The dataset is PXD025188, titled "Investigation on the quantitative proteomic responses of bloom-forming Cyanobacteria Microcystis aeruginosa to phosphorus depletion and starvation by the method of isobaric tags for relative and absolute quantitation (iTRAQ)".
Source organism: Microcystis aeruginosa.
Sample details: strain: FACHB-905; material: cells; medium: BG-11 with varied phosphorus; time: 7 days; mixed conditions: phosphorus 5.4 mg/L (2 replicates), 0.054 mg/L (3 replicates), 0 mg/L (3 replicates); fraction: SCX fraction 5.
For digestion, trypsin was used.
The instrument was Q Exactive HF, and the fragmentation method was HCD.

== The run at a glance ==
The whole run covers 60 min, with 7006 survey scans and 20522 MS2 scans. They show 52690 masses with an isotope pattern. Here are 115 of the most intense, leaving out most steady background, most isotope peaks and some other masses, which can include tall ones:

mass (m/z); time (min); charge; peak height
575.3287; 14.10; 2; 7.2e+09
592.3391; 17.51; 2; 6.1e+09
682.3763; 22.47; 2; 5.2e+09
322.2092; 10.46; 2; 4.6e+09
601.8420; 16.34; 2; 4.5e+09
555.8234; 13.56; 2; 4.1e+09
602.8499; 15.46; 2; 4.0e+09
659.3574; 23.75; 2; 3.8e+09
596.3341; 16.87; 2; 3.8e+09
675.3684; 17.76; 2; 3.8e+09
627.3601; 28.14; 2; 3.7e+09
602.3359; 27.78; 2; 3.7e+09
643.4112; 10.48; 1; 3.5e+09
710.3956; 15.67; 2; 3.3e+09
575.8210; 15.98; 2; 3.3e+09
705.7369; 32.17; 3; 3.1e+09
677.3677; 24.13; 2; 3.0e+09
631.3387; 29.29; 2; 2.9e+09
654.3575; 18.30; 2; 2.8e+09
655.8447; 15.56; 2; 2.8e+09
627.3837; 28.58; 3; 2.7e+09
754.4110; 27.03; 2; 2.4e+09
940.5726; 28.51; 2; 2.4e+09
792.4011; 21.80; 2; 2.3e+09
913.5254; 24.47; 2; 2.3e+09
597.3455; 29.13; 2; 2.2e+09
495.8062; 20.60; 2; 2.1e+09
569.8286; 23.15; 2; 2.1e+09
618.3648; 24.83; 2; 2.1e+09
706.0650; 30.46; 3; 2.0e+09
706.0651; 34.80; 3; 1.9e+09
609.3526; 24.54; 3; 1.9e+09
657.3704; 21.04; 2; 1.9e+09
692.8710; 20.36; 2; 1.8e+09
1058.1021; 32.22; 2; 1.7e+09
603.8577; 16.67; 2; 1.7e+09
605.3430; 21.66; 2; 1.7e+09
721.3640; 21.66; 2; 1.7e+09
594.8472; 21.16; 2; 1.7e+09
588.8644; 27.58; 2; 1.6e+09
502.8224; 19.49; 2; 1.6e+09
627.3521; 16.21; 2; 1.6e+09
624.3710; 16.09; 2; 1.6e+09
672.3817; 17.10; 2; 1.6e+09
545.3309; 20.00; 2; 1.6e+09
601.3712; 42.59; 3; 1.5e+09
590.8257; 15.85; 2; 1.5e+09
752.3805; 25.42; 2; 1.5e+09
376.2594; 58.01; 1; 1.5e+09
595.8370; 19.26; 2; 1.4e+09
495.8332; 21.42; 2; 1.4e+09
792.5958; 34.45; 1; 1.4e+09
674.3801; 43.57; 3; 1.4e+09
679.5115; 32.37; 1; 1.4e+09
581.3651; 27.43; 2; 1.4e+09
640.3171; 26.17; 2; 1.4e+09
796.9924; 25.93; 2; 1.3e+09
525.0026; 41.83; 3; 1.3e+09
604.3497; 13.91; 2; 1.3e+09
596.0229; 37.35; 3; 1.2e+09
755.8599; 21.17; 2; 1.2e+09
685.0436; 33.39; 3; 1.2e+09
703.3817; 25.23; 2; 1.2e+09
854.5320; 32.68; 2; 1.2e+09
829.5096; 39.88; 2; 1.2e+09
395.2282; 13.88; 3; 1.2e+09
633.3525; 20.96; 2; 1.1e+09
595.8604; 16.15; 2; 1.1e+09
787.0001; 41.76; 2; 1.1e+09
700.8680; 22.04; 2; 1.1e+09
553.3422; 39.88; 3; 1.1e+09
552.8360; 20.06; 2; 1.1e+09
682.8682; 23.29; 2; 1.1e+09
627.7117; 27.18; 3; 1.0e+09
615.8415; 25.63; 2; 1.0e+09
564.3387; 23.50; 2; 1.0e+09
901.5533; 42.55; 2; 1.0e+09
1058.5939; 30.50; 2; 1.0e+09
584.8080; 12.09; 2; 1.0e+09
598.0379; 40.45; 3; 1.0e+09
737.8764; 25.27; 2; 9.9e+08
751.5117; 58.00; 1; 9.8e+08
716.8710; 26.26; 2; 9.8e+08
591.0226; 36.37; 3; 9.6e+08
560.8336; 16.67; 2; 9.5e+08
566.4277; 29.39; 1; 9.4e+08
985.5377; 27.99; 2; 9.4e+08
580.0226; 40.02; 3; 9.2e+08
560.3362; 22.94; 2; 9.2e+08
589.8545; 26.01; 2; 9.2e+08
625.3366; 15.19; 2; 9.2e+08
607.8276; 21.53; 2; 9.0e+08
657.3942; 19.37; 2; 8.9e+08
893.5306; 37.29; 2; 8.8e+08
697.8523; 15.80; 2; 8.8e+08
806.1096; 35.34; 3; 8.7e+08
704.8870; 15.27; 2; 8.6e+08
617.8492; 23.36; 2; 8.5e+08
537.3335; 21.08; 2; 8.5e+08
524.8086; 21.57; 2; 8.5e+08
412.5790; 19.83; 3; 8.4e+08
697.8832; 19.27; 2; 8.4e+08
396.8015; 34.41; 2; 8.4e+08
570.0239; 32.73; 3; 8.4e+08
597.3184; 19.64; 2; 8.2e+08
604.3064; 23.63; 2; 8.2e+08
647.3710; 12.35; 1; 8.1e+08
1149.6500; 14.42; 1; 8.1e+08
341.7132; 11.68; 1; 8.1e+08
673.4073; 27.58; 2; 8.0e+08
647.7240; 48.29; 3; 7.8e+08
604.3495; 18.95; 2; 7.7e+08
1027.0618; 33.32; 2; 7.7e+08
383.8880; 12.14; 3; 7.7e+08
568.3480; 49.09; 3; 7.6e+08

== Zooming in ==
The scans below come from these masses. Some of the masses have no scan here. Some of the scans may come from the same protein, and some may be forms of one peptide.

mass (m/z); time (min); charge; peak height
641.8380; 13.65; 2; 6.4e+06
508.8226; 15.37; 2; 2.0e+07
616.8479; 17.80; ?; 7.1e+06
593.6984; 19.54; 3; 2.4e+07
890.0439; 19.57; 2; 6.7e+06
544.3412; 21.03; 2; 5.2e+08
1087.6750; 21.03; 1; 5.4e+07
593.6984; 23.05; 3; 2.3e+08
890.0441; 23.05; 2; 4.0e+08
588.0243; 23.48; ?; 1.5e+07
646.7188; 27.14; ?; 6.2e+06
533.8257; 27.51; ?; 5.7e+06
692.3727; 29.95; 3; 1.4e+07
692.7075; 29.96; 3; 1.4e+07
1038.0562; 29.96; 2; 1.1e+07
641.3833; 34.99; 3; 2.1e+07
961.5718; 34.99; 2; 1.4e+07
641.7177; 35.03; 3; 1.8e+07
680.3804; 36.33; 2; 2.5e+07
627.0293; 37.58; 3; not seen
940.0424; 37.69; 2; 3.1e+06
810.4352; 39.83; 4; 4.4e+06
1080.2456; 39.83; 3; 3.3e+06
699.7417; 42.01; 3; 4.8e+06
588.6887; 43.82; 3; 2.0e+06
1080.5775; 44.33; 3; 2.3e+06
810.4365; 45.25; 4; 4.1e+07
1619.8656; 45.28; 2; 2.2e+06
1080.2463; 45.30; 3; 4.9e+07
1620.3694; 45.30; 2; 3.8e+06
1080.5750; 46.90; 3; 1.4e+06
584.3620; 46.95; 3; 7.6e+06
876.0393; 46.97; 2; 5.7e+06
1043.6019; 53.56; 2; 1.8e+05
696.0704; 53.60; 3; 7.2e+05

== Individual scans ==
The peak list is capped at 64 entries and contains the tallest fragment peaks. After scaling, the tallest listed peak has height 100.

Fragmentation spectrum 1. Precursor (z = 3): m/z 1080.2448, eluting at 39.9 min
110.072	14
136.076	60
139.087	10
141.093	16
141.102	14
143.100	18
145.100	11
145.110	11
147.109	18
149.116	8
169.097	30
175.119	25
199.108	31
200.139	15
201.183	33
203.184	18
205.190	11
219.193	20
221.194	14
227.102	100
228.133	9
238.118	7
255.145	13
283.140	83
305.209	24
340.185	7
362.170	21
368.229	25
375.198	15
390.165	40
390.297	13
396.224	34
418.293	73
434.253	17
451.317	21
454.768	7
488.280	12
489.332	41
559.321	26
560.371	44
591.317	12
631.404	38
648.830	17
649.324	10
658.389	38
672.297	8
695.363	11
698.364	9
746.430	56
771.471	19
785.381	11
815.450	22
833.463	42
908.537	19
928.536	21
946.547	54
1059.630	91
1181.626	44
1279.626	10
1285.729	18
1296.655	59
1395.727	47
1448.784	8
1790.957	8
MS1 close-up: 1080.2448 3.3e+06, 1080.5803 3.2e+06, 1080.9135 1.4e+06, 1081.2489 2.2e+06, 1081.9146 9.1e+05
Best candidate: [+304.2054]-IAAANSILPEYPADIVDGSEHIVALAER
Confidence in the match: secure
Source protein: DNA-binding ferritin-like protein (MAE_62840, B0JLA7)
Annotation: 227.10 int PE, 418.29 b1, 136.08 imm. Y, 1296.66 y12, 1395.73 y13, 560.37 b3, 1181.63 y11, 489.33 b2, 390.17 int PEY, 631.40 b4, 658.39 y6, 199.11 int PE-CO, 169.10 int PA, 559.32 y5, 175.12 y1, 815.45 b6-NH3, 928.54 b7-NH3, 908.54 y8, 771.47 y7, 648.83 y12²⁺, 375.20 y3, 141.10 int PA-CO, 110.07 imm. H, 390.30 a1, 488.28 y4, 591.32 y11²⁺, 1279.63 y12-NH3, 698.36 y13²⁺, 340.19 int LPE, 454.77 y8²⁺

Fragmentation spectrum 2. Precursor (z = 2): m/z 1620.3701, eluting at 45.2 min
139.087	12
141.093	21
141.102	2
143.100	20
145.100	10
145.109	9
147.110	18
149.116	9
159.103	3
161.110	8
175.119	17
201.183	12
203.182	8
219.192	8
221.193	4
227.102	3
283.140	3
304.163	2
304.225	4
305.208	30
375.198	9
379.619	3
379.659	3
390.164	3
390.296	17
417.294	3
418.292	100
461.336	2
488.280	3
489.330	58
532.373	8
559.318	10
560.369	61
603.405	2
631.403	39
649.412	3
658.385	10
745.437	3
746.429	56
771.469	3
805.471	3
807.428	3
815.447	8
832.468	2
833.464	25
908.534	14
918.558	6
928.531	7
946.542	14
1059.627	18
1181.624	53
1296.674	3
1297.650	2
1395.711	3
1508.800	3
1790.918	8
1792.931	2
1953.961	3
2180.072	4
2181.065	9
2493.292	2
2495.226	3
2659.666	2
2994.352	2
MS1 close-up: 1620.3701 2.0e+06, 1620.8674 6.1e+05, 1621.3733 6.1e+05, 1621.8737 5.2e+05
Against scan 1, the neutral mass is about 1.01 Da heavier. The peaks in common include scan 1's y3, y4, y5, y6, y7, y8, y11 and y13.
Best candidate: [+304.2054]-IAAAN[+0.9840]SILPEYPADIVDGSEHIVALAER
Confidence in the match: probable
Source protein: DNA-binding ferritin-like protein (MAE_62840, B0JLA7)
Annotation: 418.29 b1, 560.37 b3, 489.33 b2, 746.43 b5, 1181.62 y11, 631.40 b4, 833.46 b6, 1059.63 b8, 175.12 y1, 390.30 a1, 946.54 b7, 908.53 y8, 658.39 y6, 559.32 y5, 2181.07 y20, 375.20 y3, 815.45 b6-H2O, 532.37 a3, 928.53 b7-H2O, 918.56 a7, 390.16 int PEY, 1395.71 y13, 227.10 int PE, 488.28 y4, 805.47 a6, 1508.80 y14, 771.47 y7, 461.34 a2, 304.16 y2

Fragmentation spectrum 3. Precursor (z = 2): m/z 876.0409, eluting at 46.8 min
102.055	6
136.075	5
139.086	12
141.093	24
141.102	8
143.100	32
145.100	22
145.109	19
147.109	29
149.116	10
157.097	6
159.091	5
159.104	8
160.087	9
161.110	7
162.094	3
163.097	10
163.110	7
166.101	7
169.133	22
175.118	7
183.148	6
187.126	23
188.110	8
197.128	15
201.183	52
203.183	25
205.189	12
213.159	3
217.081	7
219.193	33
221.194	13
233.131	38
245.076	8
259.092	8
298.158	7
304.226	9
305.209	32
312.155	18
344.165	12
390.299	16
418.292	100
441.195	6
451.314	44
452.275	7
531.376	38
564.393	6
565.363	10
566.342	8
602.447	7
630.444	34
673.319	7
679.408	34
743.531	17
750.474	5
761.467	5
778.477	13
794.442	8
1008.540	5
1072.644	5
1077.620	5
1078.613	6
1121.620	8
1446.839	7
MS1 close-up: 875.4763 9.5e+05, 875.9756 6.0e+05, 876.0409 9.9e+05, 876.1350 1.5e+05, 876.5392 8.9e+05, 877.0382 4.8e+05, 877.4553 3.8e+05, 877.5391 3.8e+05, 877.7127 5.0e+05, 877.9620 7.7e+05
Best candidate: [+304.2054]-ILVIVDDIDK[+304.2054]
Confidence in the match: secure
Source protein: AAA+ ATPase domain-containing protein (MAE_46660, B0JUP0)
Annotation: 418.29 b1, 451.31 y1, 531.38 b2, 630.44 b3, 305.21 intact tag, 743.53 b4, 390.30 a1, 794.44 y4, 566.34 y2, 1121.62 y7, 602.45 a3, 1008.54 y6, 1072.64 b7

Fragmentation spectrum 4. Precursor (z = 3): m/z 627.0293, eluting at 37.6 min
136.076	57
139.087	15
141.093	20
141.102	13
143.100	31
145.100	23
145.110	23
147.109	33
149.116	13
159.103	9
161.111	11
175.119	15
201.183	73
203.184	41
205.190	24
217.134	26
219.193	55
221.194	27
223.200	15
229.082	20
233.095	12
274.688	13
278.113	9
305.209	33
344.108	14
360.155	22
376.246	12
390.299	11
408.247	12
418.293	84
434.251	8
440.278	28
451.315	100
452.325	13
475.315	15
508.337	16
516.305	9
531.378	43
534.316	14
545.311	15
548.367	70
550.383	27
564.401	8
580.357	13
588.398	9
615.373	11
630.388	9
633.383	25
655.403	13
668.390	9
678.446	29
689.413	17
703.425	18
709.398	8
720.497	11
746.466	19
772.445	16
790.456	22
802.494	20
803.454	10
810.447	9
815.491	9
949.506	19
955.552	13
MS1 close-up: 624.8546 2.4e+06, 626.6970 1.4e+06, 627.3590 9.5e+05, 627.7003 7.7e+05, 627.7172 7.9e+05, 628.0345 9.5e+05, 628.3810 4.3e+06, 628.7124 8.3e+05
Best candidate: [+304.2054]-LIFYNLTEEK[+304.2054] picked at isotope +1
Confidence in the match: secure
Source protein: SbsA Ig-like domain-containing protein (MAE_01990, B0JM04)
Annotation: 451.32 y1, 418.29 b1, 136.08 imm. Y, 531.38 b2, 305.21 intact tag, 678.45 b3, 955.55 b5, 580.36 y2, 390.30 a1, 810.45 y4, 709.40 y3

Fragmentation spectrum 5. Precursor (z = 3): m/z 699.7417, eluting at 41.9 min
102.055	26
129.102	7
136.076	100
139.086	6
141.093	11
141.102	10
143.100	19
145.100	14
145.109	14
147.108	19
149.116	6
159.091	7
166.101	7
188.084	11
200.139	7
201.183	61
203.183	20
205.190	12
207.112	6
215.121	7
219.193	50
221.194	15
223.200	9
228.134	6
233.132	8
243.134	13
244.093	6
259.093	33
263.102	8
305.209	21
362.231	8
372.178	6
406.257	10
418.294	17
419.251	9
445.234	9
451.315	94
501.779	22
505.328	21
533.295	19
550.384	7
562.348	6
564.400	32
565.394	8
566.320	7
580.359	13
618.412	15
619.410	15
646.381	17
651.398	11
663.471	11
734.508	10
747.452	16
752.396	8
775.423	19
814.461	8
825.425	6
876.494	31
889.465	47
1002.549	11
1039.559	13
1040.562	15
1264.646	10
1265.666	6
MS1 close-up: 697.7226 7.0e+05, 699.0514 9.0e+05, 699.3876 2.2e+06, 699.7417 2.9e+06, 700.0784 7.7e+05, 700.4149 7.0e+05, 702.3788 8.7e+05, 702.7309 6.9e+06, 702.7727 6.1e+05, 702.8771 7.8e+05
Best candidate: [+304.2054]-GGNLENIFDVAVIK[+304.2054]
Confidence in the match: secure
Source protein: McyA protein (mcyA, B0JPV5)
Annotation: 451.32 y1, 889.47 b6, 564.40 y2, 102.06 imm. E, 305.21 intact tag, 775.42 b5, 533.30 b3, 646.38 b4, 663.47 y3, 1002.55 b7, 1264.65 b9, 734.51 y4, 419.25 b2, 362.23 b1

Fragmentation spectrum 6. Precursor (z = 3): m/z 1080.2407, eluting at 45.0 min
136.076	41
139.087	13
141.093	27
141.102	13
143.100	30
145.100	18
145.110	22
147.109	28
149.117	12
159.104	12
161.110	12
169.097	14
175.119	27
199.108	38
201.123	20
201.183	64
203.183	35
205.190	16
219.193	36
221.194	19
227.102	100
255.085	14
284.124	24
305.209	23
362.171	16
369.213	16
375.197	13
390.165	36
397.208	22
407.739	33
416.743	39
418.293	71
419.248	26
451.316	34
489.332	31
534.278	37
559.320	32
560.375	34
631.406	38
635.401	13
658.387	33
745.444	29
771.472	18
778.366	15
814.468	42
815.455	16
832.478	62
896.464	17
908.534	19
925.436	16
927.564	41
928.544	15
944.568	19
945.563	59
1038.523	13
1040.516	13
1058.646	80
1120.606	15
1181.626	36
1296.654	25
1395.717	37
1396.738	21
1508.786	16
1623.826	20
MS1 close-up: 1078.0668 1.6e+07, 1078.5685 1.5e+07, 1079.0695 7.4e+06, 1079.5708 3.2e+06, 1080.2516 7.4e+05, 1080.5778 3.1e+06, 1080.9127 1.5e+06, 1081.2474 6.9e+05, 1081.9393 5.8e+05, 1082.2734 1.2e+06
The same precursor as scan 1, but 5 min later. Recurring here: scan 1's y3, y5, y6, y7, y8, y11, y12 and y13.
Best candidate: [+304.2054]-IAAANSILPEYPADIVDGSEHIVALAER
Confidence in the match: secure
Source protein: DNA-binding ferritin-like protein (MAE_62840, B0JLA7)
Annotation: 227.10 int PE, 1058.65 b8, 418.29 b1, 832.48 b6, 945.56 b7, 814.47 b6-H2O, 136.08 imm. Y, 927.56 b7-H2O, 199.11 int PE-CO, 631.41 b4, 1395.72 y13, 390.17 int PEY, 1181.63 y11, 560.38 b3, 658.39 y6, 559.32 y5, 489.33 b2, 745.44 b5, 175.12 y1, 1296.65 y12, 284.12 int PAD, 305.21 intact tag, 397.21 int PADI, 1623.83 y15, 201.12 int SI, 908.53 y8, 771.47 y7, 896.46 y17²⁺, 815.46 b6-NH3, 1508.79 y14, 928.54 b7-NH3, 169.10 int PA, 375.20 y3, 141.10 int PA-CO

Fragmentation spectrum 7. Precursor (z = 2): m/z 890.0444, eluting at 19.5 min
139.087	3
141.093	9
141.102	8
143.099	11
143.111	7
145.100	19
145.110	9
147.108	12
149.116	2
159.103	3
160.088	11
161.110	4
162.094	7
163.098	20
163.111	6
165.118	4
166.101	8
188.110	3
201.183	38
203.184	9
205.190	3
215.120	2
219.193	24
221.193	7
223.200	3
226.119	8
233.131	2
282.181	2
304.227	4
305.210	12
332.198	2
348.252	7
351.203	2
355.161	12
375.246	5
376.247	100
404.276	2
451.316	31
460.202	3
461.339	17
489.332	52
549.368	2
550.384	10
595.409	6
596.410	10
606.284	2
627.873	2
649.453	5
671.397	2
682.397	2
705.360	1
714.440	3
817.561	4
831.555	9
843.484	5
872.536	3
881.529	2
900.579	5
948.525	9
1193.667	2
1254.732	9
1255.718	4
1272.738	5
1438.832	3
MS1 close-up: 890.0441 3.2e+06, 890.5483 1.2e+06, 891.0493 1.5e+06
Best candidate: [+304.2054]-ALPQESTVVVK[+304.2054]
Confidence in the match: secure
Source protein: Large ribosomal subunit protein uL24 (rplX, B0JHZ2)
Annotation: 376.25 b1, 489.33 b2, 451.32 y1, 461.34 a2, 305.21 intact tag, 355.16 int PQE, 550.38 y2, 831.56 y5-H2O, 226.12 int PQ, 348.25 a1, 649.45 y3, 843.48 b5, 1272.74 y9-H2O, 714.44 b4, 881.53 prec-NH3²⁺

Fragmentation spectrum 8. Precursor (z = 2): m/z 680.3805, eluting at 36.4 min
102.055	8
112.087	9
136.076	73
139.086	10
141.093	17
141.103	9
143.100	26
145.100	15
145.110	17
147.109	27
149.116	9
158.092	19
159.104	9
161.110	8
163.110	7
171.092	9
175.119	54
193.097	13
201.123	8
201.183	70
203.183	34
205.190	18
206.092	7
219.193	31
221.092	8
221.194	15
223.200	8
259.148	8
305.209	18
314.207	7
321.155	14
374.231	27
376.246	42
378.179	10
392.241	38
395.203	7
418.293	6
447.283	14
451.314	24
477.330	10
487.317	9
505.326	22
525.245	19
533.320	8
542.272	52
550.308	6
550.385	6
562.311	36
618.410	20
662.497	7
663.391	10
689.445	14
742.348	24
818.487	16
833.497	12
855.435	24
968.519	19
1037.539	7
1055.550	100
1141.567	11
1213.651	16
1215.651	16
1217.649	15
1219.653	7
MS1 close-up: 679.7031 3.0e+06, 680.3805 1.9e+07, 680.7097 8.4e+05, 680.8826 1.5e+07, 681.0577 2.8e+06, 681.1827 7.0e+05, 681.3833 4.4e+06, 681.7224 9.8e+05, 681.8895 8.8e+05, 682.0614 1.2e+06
Best candidate: [+304.2054]-SLLAEFGYR
Confidence in the match: secure
Source protein: GTPase Era (era, B0JVJ7)
Annotation: 136.08 imm. Y, 175.12 y1, 542.27 y4, 392.24 b1, 742.35 y6, 855.44 y7, 505.33 b2, 618.41 b3, 158.09 y1-NH3, 968.52 y8, 525.25 y4-NH3, 305.21 intact tag, 818.49 b5, 689.45 b4, 321.16 y2-NH3, 378.18 y3-NH3, 477.33 a2, 487.32 b2-H2O, 112.09 imm. R-NH3, 102.06 imm. E, 395.20 y3

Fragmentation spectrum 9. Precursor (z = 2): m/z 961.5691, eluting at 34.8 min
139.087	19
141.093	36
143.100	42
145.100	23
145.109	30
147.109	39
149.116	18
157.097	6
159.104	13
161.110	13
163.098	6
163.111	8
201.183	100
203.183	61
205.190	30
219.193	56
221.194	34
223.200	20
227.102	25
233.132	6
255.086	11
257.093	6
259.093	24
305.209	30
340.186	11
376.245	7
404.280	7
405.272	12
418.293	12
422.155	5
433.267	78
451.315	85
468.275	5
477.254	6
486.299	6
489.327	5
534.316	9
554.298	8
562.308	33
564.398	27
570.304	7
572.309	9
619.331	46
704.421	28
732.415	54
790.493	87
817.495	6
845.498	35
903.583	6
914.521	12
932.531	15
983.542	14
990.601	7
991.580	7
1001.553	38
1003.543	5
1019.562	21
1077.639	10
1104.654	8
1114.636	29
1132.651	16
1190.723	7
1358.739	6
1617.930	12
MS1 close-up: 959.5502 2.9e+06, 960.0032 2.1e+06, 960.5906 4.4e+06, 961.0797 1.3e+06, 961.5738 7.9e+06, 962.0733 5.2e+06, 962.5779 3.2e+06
Best candidate: [+304.2054]-QEGLLSSIPEIK[+304.2054]
Confidence in the match: secure
Source protein: Putative restriction endonuclease domain-containing protein (MAE_60640, B0JK32)
Annotation: 790.49 y4, 451.32 y1, 433.27 b1, 732.42 b4, 619.33 b3, 1001.55 b7-H2O, 845.50 b5, 562.31 b2, 305.21 intact tag, 1114.64 b8-H2O, 704.42 a4, 564.40 y2, 227.10 int PE, 1019.56 b7, 1132.65 b8, 932.53 b6, 405.27 a1, 914.52 b6-H2O, 340.19 int IPE, 1077.64 y7, 534.32 a2, 1104.65 a8, 1190.72 y8, 990.60 y6, 903.58 y5, 1358.74 b10

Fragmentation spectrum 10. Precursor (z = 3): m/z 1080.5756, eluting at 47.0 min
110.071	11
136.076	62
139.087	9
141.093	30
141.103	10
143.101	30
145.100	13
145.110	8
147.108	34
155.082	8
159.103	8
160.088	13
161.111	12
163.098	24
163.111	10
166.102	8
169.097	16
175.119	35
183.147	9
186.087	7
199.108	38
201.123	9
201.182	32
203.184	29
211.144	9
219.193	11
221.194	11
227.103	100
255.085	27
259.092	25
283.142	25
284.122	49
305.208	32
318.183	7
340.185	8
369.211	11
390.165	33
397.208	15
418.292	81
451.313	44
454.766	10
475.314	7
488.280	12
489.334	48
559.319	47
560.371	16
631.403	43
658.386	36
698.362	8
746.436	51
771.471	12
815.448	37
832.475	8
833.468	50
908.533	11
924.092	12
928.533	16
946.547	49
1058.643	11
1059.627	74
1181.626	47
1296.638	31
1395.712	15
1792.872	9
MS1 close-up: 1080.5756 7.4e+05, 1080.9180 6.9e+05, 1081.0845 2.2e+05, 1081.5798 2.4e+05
Same neutral mass as scan 2, in a different charge state, but 2 min later. Shared peaks include scan 2's y1, y4, y5, y6, y7, y8, y11 and y13.
Best candidate: [+304.2054]-IAAAN[+0.9840]SILPEYPADIVDGSEHIVALAER
Confidence in the match: secure
Source protein: DNA-binding ferritin-like protein (MAE_62840, B0JLA7)
Annotation: 227.10 int PE, 418.29 b1, 1059.63 b8, 136.08 imm. Y, 746.44 b5, 833.47 b6, 946.55 b7, 284.12 int PAD, 489.33 b2, 1181.63 y11, 559.32 y5, 631.40 b4, 199.11 int PE-CO, 815.45 b6-H2O, 658.39 y6, 175.12 y1, 390.17 int PEY, 1296.64 y12, 169.10 int PA, 928.53 b7-H2O, 560.37 b3, 1395.71 y13, 397.21 int PADI, 771.47 y7, 488.28 y4, 908.53 y8, 110.07 imm. H, 454.77 y8²⁺, 141.10 int PA-CO, 211.14 int LP, 183.15 int LP-CO, 201.12 int SI, 698.36 y13²⁺, 340.19 int LPE

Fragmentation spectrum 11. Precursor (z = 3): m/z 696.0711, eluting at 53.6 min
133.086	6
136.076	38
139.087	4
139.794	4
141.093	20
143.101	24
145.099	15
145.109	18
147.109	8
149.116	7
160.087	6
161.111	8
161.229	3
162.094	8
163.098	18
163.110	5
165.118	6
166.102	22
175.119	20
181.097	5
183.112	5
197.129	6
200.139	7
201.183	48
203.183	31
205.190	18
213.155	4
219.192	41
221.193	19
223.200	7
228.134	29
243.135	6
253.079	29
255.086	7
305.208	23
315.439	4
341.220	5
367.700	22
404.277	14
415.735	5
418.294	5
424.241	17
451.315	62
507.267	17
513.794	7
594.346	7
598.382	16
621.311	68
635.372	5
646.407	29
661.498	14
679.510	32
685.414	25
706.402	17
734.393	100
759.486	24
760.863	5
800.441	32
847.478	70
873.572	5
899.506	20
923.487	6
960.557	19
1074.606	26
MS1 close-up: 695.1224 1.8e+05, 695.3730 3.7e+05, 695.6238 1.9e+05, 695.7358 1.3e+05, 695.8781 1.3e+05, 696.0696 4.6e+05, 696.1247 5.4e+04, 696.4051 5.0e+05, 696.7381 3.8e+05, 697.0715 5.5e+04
Best candidate: [+304.2054]-SDNLILNLVDSFK[+304.2054]
Confidence in the match: secure
Source protein: Putative aliphatic sulfonates-binding protein (MAE_09320, B0JRK4)
Annotation: 734.39 b4, 847.48 b5, 621.31 b3, 451.32 y1, 800.44 y4, 1074.61 b7, 685.41 y3, 899.51 y5, 960.56 b6, 706.40 a4, 507.27 b2, 598.38 y2

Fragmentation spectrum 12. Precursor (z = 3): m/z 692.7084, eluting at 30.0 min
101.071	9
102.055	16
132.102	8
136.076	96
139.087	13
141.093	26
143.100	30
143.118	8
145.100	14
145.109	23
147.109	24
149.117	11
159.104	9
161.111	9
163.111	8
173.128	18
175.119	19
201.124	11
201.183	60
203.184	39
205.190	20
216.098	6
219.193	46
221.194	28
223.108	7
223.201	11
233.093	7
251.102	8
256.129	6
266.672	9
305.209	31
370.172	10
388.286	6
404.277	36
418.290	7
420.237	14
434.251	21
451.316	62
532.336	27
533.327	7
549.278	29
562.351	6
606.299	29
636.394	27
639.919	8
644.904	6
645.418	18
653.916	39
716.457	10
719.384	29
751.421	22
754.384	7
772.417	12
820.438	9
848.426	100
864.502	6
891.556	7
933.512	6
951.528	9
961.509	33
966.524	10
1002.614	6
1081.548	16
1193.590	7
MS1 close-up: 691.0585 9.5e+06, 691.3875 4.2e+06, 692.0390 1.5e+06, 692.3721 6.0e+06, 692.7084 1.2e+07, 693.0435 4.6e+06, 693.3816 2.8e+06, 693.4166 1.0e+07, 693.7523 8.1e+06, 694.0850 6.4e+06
Best candidate: [+304.2054]-GDELEIYSLDGQK[+304.2054] picked at isotope +1
Confidence in the match: secure
Source protein: Putative restriction endonuclease domain-containing protein (MAE_60640, B0JK32)
Annotation: 848.43 b5, 136.08 imm. Y, 451.32 y1, 961.51 b6, 305.21 intact tag, 606.30 b3, 719.38 b4, 636.39 y3, 751.42 y4, 102.06 imm. E, 101.07 imm. Q, 951.53 y6, 1193.59 b8-H2O, 933.51 a6, 562.35 y2-NH3, 864.50 y5

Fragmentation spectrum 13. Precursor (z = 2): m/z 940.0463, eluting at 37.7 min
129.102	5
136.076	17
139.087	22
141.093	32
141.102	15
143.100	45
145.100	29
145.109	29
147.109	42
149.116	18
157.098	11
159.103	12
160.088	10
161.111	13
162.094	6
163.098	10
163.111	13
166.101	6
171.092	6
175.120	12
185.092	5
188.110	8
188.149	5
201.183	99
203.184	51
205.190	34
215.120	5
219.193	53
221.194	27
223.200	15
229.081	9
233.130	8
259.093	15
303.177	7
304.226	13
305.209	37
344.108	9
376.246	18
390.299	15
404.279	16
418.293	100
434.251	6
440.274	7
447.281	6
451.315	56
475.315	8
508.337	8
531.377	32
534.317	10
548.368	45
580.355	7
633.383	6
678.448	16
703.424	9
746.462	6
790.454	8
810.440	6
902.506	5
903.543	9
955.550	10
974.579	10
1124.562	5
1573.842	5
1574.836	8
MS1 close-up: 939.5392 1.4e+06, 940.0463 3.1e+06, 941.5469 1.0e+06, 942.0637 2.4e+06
Best candidate: [+304.2054]-LIFYNLTEEK[+304.2054] picked at isotope +1
Confidence in the match: secure
Source protein: SbsA Ig-like domain-containing protein (MAE_01990, B0JM04)
Annotation: 418.29 b1, 451.32 y1, 305.21 intact tag, 531.38 b2, 136.08 imm. Y, 678.45 b3, 390.30 a1, 955.55 b5, 580.36 y2, 810.44 y4

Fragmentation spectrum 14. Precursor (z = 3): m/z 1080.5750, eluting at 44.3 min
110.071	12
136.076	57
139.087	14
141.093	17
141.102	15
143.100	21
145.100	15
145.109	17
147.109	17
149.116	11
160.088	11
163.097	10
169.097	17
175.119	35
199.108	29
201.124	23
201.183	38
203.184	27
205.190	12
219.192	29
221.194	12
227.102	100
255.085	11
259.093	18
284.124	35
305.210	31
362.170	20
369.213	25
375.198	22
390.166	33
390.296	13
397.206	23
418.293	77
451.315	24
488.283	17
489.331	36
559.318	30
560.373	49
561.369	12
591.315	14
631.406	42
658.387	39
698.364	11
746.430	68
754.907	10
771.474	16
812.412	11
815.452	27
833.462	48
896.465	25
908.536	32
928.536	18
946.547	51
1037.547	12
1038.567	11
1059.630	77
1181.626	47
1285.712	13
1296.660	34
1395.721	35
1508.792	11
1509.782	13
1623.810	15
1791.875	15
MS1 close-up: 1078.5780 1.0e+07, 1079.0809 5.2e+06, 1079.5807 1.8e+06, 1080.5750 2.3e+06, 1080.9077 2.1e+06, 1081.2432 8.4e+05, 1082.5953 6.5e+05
The same precursor as scan 10, but 3 min earlier. Shared peaks include that scan's y5, y6, y7, y8, y11, y12, y13 and y13²⁺.
Best candidate: [+304.2054]-IAAAN[+0.9840]SILPEYPADIVDGSEHIVALAER
Confidence in the match: secure
Source protein: DNA-binding ferritin-like protein (MAE_62840, B0JLA7)
Annotation: 227.10 int PE, 1059.63 b8, 418.29 b1, 746.43 b5, 136.08 imm. Y, 946.55 b7, 560.37 b3, 833.46 b6, 1181.63 y11, 631.41 b4, 658.39 y6, 489.33 b2, 1395.72 y13, 284.12 int PAD, 175.12 y1, 1296.66 y12, 390.17 int PEY, 908.54 y8, 305.21 intact tag, 559.32 y5, 199.11 int PE-CO, 815.45 b6-H2O, 896.47 y17²⁺, 397.21 int PADI, 201.12 int SI, 375.20 y3, 928.54 b7-H2O, 488.28 y4, 169.10 int PA, 771.47 y7, 1623.81 y15, 141.10 int PA-CO, 591.32 y11²⁺, 390.30 a1, 1285.71 b10, 110.07 imm. H, 1508.79 y14, 698.36 y13²⁺, 812.41 y15²⁺, 754.91 y14²⁺

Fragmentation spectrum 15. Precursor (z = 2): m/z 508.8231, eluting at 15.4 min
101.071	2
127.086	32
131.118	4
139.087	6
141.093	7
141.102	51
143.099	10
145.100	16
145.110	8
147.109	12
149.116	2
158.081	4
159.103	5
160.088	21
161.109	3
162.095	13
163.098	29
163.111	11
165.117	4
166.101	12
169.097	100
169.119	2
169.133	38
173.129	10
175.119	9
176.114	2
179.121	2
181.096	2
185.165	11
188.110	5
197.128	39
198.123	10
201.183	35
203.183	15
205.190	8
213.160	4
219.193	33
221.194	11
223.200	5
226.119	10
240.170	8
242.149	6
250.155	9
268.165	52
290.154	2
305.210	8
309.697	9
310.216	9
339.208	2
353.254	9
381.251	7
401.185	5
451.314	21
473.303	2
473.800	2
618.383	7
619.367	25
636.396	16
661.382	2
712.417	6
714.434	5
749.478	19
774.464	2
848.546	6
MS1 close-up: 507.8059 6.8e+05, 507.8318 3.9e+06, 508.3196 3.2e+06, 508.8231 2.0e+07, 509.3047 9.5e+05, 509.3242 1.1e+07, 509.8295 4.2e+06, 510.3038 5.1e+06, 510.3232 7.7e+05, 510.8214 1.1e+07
Best candidate: APVIQGK[+304.2054]
Confidence in the match: probable
Source protein: CP12 polypeptide (MAE_46050, B0JUH9)
Annotation: 169.10 b2, 268.17 b3, 141.10 a2, 619.37 y3-NH3, 451.31 y1, 749.48 y4, 636.40 y3, 353.25 a4, 250.16 b3-H2O, 240.17 a3, 305.21 intact tag, 618.38 y3-H2O, 381.25 b4, 848.55 y5, 473.80 y6²⁺ iso1, 101.07 imm. Q, 473.30 y6²⁺

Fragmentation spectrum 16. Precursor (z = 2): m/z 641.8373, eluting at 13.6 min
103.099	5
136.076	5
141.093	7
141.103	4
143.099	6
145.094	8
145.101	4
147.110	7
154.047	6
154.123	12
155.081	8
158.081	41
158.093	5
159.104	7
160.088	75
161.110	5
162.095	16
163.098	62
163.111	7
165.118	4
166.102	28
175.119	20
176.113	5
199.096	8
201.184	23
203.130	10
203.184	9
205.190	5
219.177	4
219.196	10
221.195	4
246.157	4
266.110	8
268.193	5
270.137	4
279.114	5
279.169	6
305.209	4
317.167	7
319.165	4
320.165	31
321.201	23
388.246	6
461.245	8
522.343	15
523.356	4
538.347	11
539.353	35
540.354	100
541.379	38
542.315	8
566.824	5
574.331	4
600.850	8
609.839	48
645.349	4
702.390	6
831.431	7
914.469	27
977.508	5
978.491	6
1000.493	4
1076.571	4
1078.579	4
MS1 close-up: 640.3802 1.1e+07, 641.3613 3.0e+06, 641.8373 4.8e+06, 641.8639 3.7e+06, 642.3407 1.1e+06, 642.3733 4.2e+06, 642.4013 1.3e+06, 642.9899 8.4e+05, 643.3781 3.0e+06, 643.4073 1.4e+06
Best candidate: [+304.2054]-M[+15.9949]EQIGAASR
Confidence in the match: probable
Source protein: Long-chain acyl-[acyl-carrier-protein] reductase (MAE_53080, B0JY92)
Annotation: 609.84 prec-CH4SO²⁺, 175.12 y1, 461.25 y5, 831.43 y8, 702.39 y7, 158.09 y1-NH3, 574.33 y6, 645.35 b3-CH4SO

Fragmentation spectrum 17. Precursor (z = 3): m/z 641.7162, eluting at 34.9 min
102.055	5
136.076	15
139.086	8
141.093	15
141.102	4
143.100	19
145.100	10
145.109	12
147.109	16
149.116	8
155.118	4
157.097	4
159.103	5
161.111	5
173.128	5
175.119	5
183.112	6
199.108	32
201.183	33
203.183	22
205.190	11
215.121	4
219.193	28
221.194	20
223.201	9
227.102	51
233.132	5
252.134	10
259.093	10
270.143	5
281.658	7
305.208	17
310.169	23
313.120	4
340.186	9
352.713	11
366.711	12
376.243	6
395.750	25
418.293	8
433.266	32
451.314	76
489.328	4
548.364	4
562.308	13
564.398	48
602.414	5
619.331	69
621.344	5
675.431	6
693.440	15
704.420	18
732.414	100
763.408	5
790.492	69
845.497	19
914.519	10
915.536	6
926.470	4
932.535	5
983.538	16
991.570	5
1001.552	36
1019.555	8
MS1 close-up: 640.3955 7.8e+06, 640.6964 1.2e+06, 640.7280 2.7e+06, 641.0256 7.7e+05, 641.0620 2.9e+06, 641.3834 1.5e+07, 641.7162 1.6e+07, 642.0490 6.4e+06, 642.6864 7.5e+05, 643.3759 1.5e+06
Best candidate: [+304.2054]-QEGLLSSIPEIK[+304.2054] picked at isotope +1
Confidence in the match: secure
Source protein: Putative restriction endonuclease domain-containing protein (MAE_60640, B0JK32)
Annotation: 732.41 b4, 451.31 y1, 790.49 y4, 619.33 b3, 227.10 int PE, 564.40 y2, 1001.55 b7-H2O, 199.11 int PE-CO, 433.27 b1, 395.75 y4²⁺, 845.50 b5, 704.42 a4, 305.21 intact tag, 693.44 y3, 562.31 b2, 914.52 b6-H2O, 340.19 int IPE, 1019.56 b7, 675.43 y3-H2O, 932.54 b6, 991.57 a7, 102.06 imm. E

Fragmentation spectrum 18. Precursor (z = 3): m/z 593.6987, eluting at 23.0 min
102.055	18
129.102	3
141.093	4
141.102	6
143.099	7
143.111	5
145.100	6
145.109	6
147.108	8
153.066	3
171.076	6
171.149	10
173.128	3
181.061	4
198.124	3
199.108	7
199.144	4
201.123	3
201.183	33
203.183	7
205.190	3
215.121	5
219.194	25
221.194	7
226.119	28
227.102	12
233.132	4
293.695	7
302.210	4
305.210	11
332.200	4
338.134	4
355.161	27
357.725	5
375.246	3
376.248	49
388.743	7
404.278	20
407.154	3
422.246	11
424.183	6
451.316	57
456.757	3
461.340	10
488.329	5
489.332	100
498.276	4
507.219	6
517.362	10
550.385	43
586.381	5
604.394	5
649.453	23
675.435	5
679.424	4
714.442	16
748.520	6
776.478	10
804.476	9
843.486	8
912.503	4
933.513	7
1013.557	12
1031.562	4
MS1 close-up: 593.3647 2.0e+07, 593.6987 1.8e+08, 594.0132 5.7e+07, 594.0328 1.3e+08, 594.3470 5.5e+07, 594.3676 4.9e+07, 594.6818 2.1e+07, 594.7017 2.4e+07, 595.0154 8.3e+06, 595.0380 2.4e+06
The same neutral mass as scan 7, in a different charge state, but 4 min later. Recurring here: that scan's b1, b2, b4, b5, y1, y2 and y3.
Best candidate: [+304.2054]-ALPQESTVVVK[+304.2054]
Confidence in the match: secure
Source protein: Large ribosomal subunit protein uL24 (rplX, B0JHZ2)
Annotation: 489.33 b2, 451.32 y1, 376.25 b1, 550.39 y2, 226.12 int PQ, 355.16 int PQE, 649.45 y3, 102.06 imm. E, 714.44 b4, 1013.56 b7-H2O, 305.21 intact tag, 461.34 a2, 171.15 int VV-CO, 843.49 b5, 748.52 y4, 586.38 b3, 199.14 int VV, 912.50 b6-H2O, 1031.56 b7, 173.13 int TV-CO, 201.12 int TV, 198.12 int PQ-CO
Probably co-isolated: [+304.2054]-VISAEEAPEVK[+304.2054], 3+, precursor 594.01. Ions: 517.36 b2, 604.39 b3, 675.44 b4, 679.42 y3, 776.48 y4, 804.48 b5, 933.51 b6

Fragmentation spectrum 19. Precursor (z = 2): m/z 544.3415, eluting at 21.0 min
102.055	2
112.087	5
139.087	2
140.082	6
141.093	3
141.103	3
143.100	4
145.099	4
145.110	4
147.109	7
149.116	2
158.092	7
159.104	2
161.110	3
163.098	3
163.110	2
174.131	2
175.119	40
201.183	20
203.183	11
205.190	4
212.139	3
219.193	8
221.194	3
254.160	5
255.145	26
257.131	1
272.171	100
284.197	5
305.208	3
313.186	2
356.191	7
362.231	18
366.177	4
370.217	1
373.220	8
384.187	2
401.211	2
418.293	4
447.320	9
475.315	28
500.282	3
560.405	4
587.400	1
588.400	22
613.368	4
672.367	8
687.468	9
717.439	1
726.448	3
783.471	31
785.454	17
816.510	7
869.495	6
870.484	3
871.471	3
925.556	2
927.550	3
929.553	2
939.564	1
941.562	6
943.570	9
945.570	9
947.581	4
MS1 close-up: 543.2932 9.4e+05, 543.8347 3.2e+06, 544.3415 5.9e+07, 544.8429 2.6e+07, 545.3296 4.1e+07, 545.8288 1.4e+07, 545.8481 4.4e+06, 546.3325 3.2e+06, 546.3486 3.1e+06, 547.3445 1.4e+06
Best candidate: [+304.2054]-GLIVEPR
Confidence in the match: secure
Source protein: CP12 polypeptide (MAE_46050, B0JUH9)
Annotation: 272.17 y2, 175.12 y1, 475.32 b2, 255.15 y2-NH3, 588.40 b3, 362.23 b1, 447.32 a2, 687.47 b4, 158.09 y1-NH3, 816.51 b5, 254.16 y2-H2O, 112.09 imm. R-NH3, 560.41 a3, 613.37 y5, 726.45 y6, 500.28 y4, 401.21 y3, 102.06 imm. E, 384.19 y3-NH3

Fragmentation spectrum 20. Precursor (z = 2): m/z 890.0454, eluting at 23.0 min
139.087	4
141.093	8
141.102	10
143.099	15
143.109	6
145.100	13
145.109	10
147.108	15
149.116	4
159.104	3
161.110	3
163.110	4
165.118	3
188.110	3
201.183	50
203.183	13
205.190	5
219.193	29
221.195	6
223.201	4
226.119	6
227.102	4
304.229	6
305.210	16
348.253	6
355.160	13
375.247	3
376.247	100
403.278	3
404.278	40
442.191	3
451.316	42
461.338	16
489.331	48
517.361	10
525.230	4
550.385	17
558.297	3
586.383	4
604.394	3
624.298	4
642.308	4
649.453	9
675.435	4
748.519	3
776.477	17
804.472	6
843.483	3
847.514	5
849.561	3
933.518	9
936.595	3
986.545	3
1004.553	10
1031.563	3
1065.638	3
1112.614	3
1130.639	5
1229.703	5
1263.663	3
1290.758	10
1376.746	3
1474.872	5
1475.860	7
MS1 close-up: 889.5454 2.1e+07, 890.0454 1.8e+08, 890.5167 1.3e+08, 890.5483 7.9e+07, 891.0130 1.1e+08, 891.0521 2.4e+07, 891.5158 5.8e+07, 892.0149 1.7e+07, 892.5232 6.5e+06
Same neutral mass as scan 18, at another charge and at about the same time. The peaks in common include scan 18's b2, b3, b5, b7, y1, y2, y3 and y4.
Best candidate: [+304.2054]-ALPQESTVVVK[+304.2054]
Confidence in the match: secure
Source protein: Large ribosomal subunit protein uL24 (rplX, B0JHZ2)
Annotation: 376.25 b1, 489.33 b2, 451.32 y1, 550.39 y2, 461.34 a2, 305.21 intact tag, 355.16 int PQE, 1290.76 y9, 649.45 y3, 348.25 a1, 226.12 int PQ, 1130.64 b8, 1229.70 b9, 642.31 int PQESTV, 586.38 b3, 843.48 b5, 1031.56 b7, 936.60 y6, 442.19 int PQES, 748.52 y4, 1112.61 b8-H2O, 1065.64 y7, 849.56 y5

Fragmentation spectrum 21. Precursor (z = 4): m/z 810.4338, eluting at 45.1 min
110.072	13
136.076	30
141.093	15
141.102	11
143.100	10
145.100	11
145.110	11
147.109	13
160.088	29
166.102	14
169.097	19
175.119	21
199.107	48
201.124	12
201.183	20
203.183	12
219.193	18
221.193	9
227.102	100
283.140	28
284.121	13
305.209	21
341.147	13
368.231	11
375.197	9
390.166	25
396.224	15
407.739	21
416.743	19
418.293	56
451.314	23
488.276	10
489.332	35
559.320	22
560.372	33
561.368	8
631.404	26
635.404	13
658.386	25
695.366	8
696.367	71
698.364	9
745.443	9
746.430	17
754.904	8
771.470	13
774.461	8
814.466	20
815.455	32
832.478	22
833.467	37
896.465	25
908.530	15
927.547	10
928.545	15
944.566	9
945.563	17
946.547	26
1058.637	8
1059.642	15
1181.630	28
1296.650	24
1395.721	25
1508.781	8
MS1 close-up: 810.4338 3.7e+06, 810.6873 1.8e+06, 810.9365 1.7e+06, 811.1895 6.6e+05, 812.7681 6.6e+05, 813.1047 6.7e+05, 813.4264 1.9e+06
The same neutral mass as scan 6, in a different charge state and at about the same time. The peaks in common include scan 6's y6, y7, y8, y11, y12, y13, y14 and y17²⁺.
Best candidate: [+304.2054]-IAAANSILPEYPADIVDGSEHIVALAER
Confidence in the match: secure
Source protein: DNA-binding ferritin-like protein (MAE_62840, B0JLA7)
Annotation: 227.10 int PE, 418.29 b1, 199.11 int PE-CO, 489.33 b2, 560.37 b3, 815.46 b6-NH3, 136.08 imm. Y, 1181.63 y11, 631.40 b4, 390.17 int PEY, 1395.72 y13, 658.39 y6, 896.47 y17²⁺, 1296.65 y12, 559.32 y5, 832.48 b6, 175.12 y1, 814.47 b6-H2O, 169.10 int PA, 945.56 b7, 928.55 b7-NH3, 908.53 y8, 771.47 y7, 284.12 int PAD, 110.07 imm. H, 201.12 int SI, 141.10 int PA-CO, 488.28 y4, 927.55 b7-H2O, 375.20 y3, 745.44 b5, 698.36 y13²⁺, 754.90 y14²⁺, 1058.64 b8, 1508.78 y14

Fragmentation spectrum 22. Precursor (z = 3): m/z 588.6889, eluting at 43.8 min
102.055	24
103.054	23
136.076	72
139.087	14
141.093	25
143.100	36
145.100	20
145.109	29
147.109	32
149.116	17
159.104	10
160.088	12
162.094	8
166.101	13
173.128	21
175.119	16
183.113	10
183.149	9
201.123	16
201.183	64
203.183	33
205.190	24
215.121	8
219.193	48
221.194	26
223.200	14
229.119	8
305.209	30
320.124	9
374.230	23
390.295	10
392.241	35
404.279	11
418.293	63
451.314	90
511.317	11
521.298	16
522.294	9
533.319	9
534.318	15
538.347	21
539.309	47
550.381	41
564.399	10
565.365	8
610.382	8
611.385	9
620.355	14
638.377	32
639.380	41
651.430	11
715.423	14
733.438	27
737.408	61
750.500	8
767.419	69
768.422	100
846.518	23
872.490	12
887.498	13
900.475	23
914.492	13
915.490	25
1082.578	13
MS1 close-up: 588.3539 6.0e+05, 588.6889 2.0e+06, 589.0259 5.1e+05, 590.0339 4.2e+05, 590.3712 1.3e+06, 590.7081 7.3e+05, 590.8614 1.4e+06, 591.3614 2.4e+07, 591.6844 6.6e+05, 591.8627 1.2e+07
Best candidate: [+304.2054]-IFGDYLSIVK[+304.2054] picked at isotope +1
Confidence in the match: secure
Source protein: N-acetylglucosamine-6-phosphate deacetylase (MAE_58250, B0JIT9)
Annotation: 451.31 y1, 136.08 imm. Y, 418.29 b1, 737.41 b4, 550.38 y2, 305.21 intact tag, 900.48 b5, 1082.58 b7-H2O, 390.30 a1, 320.12 int FGD, 565.37 b2, 750.50 y4

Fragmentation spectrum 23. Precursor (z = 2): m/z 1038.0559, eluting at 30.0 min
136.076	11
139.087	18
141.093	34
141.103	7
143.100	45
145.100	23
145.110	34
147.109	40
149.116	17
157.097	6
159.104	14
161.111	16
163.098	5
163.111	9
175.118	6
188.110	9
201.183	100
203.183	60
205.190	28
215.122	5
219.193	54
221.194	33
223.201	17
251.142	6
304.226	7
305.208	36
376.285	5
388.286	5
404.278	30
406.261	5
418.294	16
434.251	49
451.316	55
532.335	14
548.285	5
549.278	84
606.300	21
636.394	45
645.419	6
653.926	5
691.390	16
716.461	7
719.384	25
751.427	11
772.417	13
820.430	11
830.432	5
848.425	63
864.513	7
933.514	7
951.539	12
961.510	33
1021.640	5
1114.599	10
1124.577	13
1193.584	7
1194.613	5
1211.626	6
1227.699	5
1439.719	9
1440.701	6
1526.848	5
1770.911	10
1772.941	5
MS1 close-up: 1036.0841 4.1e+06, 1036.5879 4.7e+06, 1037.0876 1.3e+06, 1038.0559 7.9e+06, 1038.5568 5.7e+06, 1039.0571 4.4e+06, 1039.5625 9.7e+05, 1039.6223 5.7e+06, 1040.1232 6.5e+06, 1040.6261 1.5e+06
Best candidate: [+304.2054]-GDELEIYSLDGQK[+304.2054]
Confidence in the match: secure
Source protein: Putative restriction endonuclease domain-containing protein (MAE_60640, B0JK32)
Annotation: 848.43 b5, 451.32 y1, 636.39 y3, 961.51 b6, 719.38 b4, 606.30 b3, 691.39 a4, 1124.58 b7, 951.54 y6, 751.43 y4, 136.08 imm. Y, 820.43 a5, 1114.60 y7, 1439.72 b10, 933.51 y6-H2O, 864.51 y5, 1193.58 b8-H2O, 1227.70 y8

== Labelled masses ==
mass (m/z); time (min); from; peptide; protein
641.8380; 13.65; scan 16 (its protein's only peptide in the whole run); [+304.2054]-M[+15.9949]EQIGAASR; Long-chain acyl-[acyl-carrier-protein] reductase (B0JY92) (rests on one peptide)
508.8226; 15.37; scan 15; APVIQGK[+304.2054]; CP12 polypeptide (B0JUH9)
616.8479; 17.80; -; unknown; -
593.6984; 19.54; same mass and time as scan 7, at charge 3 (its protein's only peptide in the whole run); [+304.2054]-ALPQESTVVVK[+304.2054]; rplX (rests on one peptide)
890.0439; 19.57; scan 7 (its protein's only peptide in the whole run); [+304.2054]-ALPQESTVVVK[+304.2054]; rplX (rests on one peptide)
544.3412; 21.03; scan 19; [+304.2054]-GLIVEPR; CP12 polypeptide (B0JUH9)
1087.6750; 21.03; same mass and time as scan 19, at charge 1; [+304.2054]-GLIVEPR; CP12 polypeptide (B0JUH9)
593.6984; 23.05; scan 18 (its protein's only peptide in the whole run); [+304.2054]-ALPQESTVVVK[+304.2054]; rplX (rests on one peptide)
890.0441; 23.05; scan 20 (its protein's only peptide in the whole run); [+304.2054]-ALPQESTVVVK[+304.2054]; rplX (rests on one peptide)
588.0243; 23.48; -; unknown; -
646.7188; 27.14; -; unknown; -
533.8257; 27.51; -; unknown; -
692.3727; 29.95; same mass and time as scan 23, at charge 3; [+304.2054]-GDELEIYSLDGQK[+304.2054]; Putative restriction endonuclease domain-containing protein (B0JK32)
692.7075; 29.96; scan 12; [+304.2054]-GDELEIYSLDGQK[+304.2054] picked at isotope +1; Putative restriction endonuclease domain-containing protein (B0JK32)
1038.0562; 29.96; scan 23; [+304.2054]-GDELEIYSLDGQK[+304.2054]; Putative restriction endonuclease domain-containing protein (B0JK32)
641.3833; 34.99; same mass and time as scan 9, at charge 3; [+304.2054]-QEGLLSSIPEIK[+304.2054]; Putative restriction endonuclease domain-containing protein (B0JK32)
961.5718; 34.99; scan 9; [+304.2054]-QEGLLSSIPEIK[+304.2054]; Putative restriction endonuclease domain-containing protein (B0JK32)
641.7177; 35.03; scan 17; [+304.2054]-QEGLLSSIPEIK[+304.2054] picked at isotope +1; Putative restriction endonuclease domain-containing protein (B0JK32)
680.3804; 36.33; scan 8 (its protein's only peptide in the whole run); [+304.2054]-SLLAEFGYR; era (rests on one peptide)
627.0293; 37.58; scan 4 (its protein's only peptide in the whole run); [+304.2054]-LIFYNLTEEK[+304.2054] picked at isotope +1; SbsA Ig-like domain-containing protein (B0JM04) (rests on one peptide)
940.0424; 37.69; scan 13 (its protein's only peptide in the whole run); [+304.2054]-LIFYNLTEEK[+304.2054] picked at isotope +1; SbsA Ig-like domain-containing protein (B0JM04) (rests on one peptide)
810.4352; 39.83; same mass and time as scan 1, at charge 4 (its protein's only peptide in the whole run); [+304.2054]-IAAANSILPEYPADIVDGSEHIVALAER; DNA-binding ferritin-like protein (B0JLA7) (rests on one peptide)
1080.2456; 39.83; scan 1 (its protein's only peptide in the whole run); [+304.2054]-IAAANSILPEYPADIVDGSEHIVALAER; DNA-binding ferritin-like protein (B0JLA7) (rests on one peptide)
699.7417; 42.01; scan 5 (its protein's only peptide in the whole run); [+304.2054]-GGNLENIFDVAVIK[+304.2054]; mcyA (rests on one peptide)
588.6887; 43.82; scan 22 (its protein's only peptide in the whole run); [+304.2054]-IFGDYLSIVK[+304.2054] picked at isotope +1; N-acetylglucosamine-6-phosphate deacetylase (B0JIT9) (rests on one peptide)
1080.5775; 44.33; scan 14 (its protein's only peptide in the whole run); [+304.2054]-IAAAN[+0.9840]SILPEYPADIVDGSEHIVALAER; DNA-binding ferritin-like protein (B0JLA7) (rests on one peptide)
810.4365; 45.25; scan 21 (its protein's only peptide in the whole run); [+304.2054]-IAAANSILPEYPADIVDGSEHIVALAER; DNA-binding ferritin-like protein (B0JLA7) (rests on one peptide)
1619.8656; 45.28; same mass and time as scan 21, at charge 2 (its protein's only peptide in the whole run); [+304.2054]-IAAANSILPEYPADIVDGSEHIVALAER; DNA-binding ferritin-like protein (B0JLA7) (rests on one peptide)
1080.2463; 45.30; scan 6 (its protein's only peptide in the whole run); [+304.2054]-IAAANSILPEYPADIVDGSEHIVALAER; DNA-binding ferritin-like protein (B0JLA7) (rests on one peptide)
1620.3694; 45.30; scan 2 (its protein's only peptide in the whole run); [+304.2054]-IAAAN[+0.9840]SILPEYPADIVDGSEHIVALAER; DNA-binding ferritin-like protein (B0JLA7) (rests on one peptide)
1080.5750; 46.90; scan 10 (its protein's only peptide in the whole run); [+304.2054]-IAAAN[+0.9840]SILPEYPADIVDGSEHIVALAER; DNA-binding ferritin-like protein (B0JLA7) (rests on one peptide)
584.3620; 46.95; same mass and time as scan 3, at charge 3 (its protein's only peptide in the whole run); [+304.2054]-ILVIVDDIDK[+304.2054]; AAA+ ATPase domain-containing protein (B0JUP0) (rests on one peptide)
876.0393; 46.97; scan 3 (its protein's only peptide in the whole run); [+304.2054]-ILVIVDDIDK[+304.2054]; AAA+ ATPase domain-containing protein (B0JUP0) (rests on one peptide)
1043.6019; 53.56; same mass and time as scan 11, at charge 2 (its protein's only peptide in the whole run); [+304.2054]-SDNLILNLVDSFK[+304.2054]; Putative aliphatic sulfonates-binding protein (B0JRK4) (rests on one peptide)
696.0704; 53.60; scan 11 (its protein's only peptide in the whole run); [+304.2054]-SDNLILNLVDSFK[+304.2054]; Putative aliphatic sulfonates-binding protein (B0JRK4) (rests on one peptide)

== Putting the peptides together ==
- Scans 9, 12, 17 and 23: 2 peptides of Putative restriction endonuclease domain-containing protein (MAE_60640, B0JK32). These scans cover residues 143-154 and 169-181 of its 258 residues.
- Scans 15 and 19: 2 peptides of CP12 polypeptide (MAE_46050, B0JUH9). These scans cover residues 35-41 and 103-109 of its 205 residues.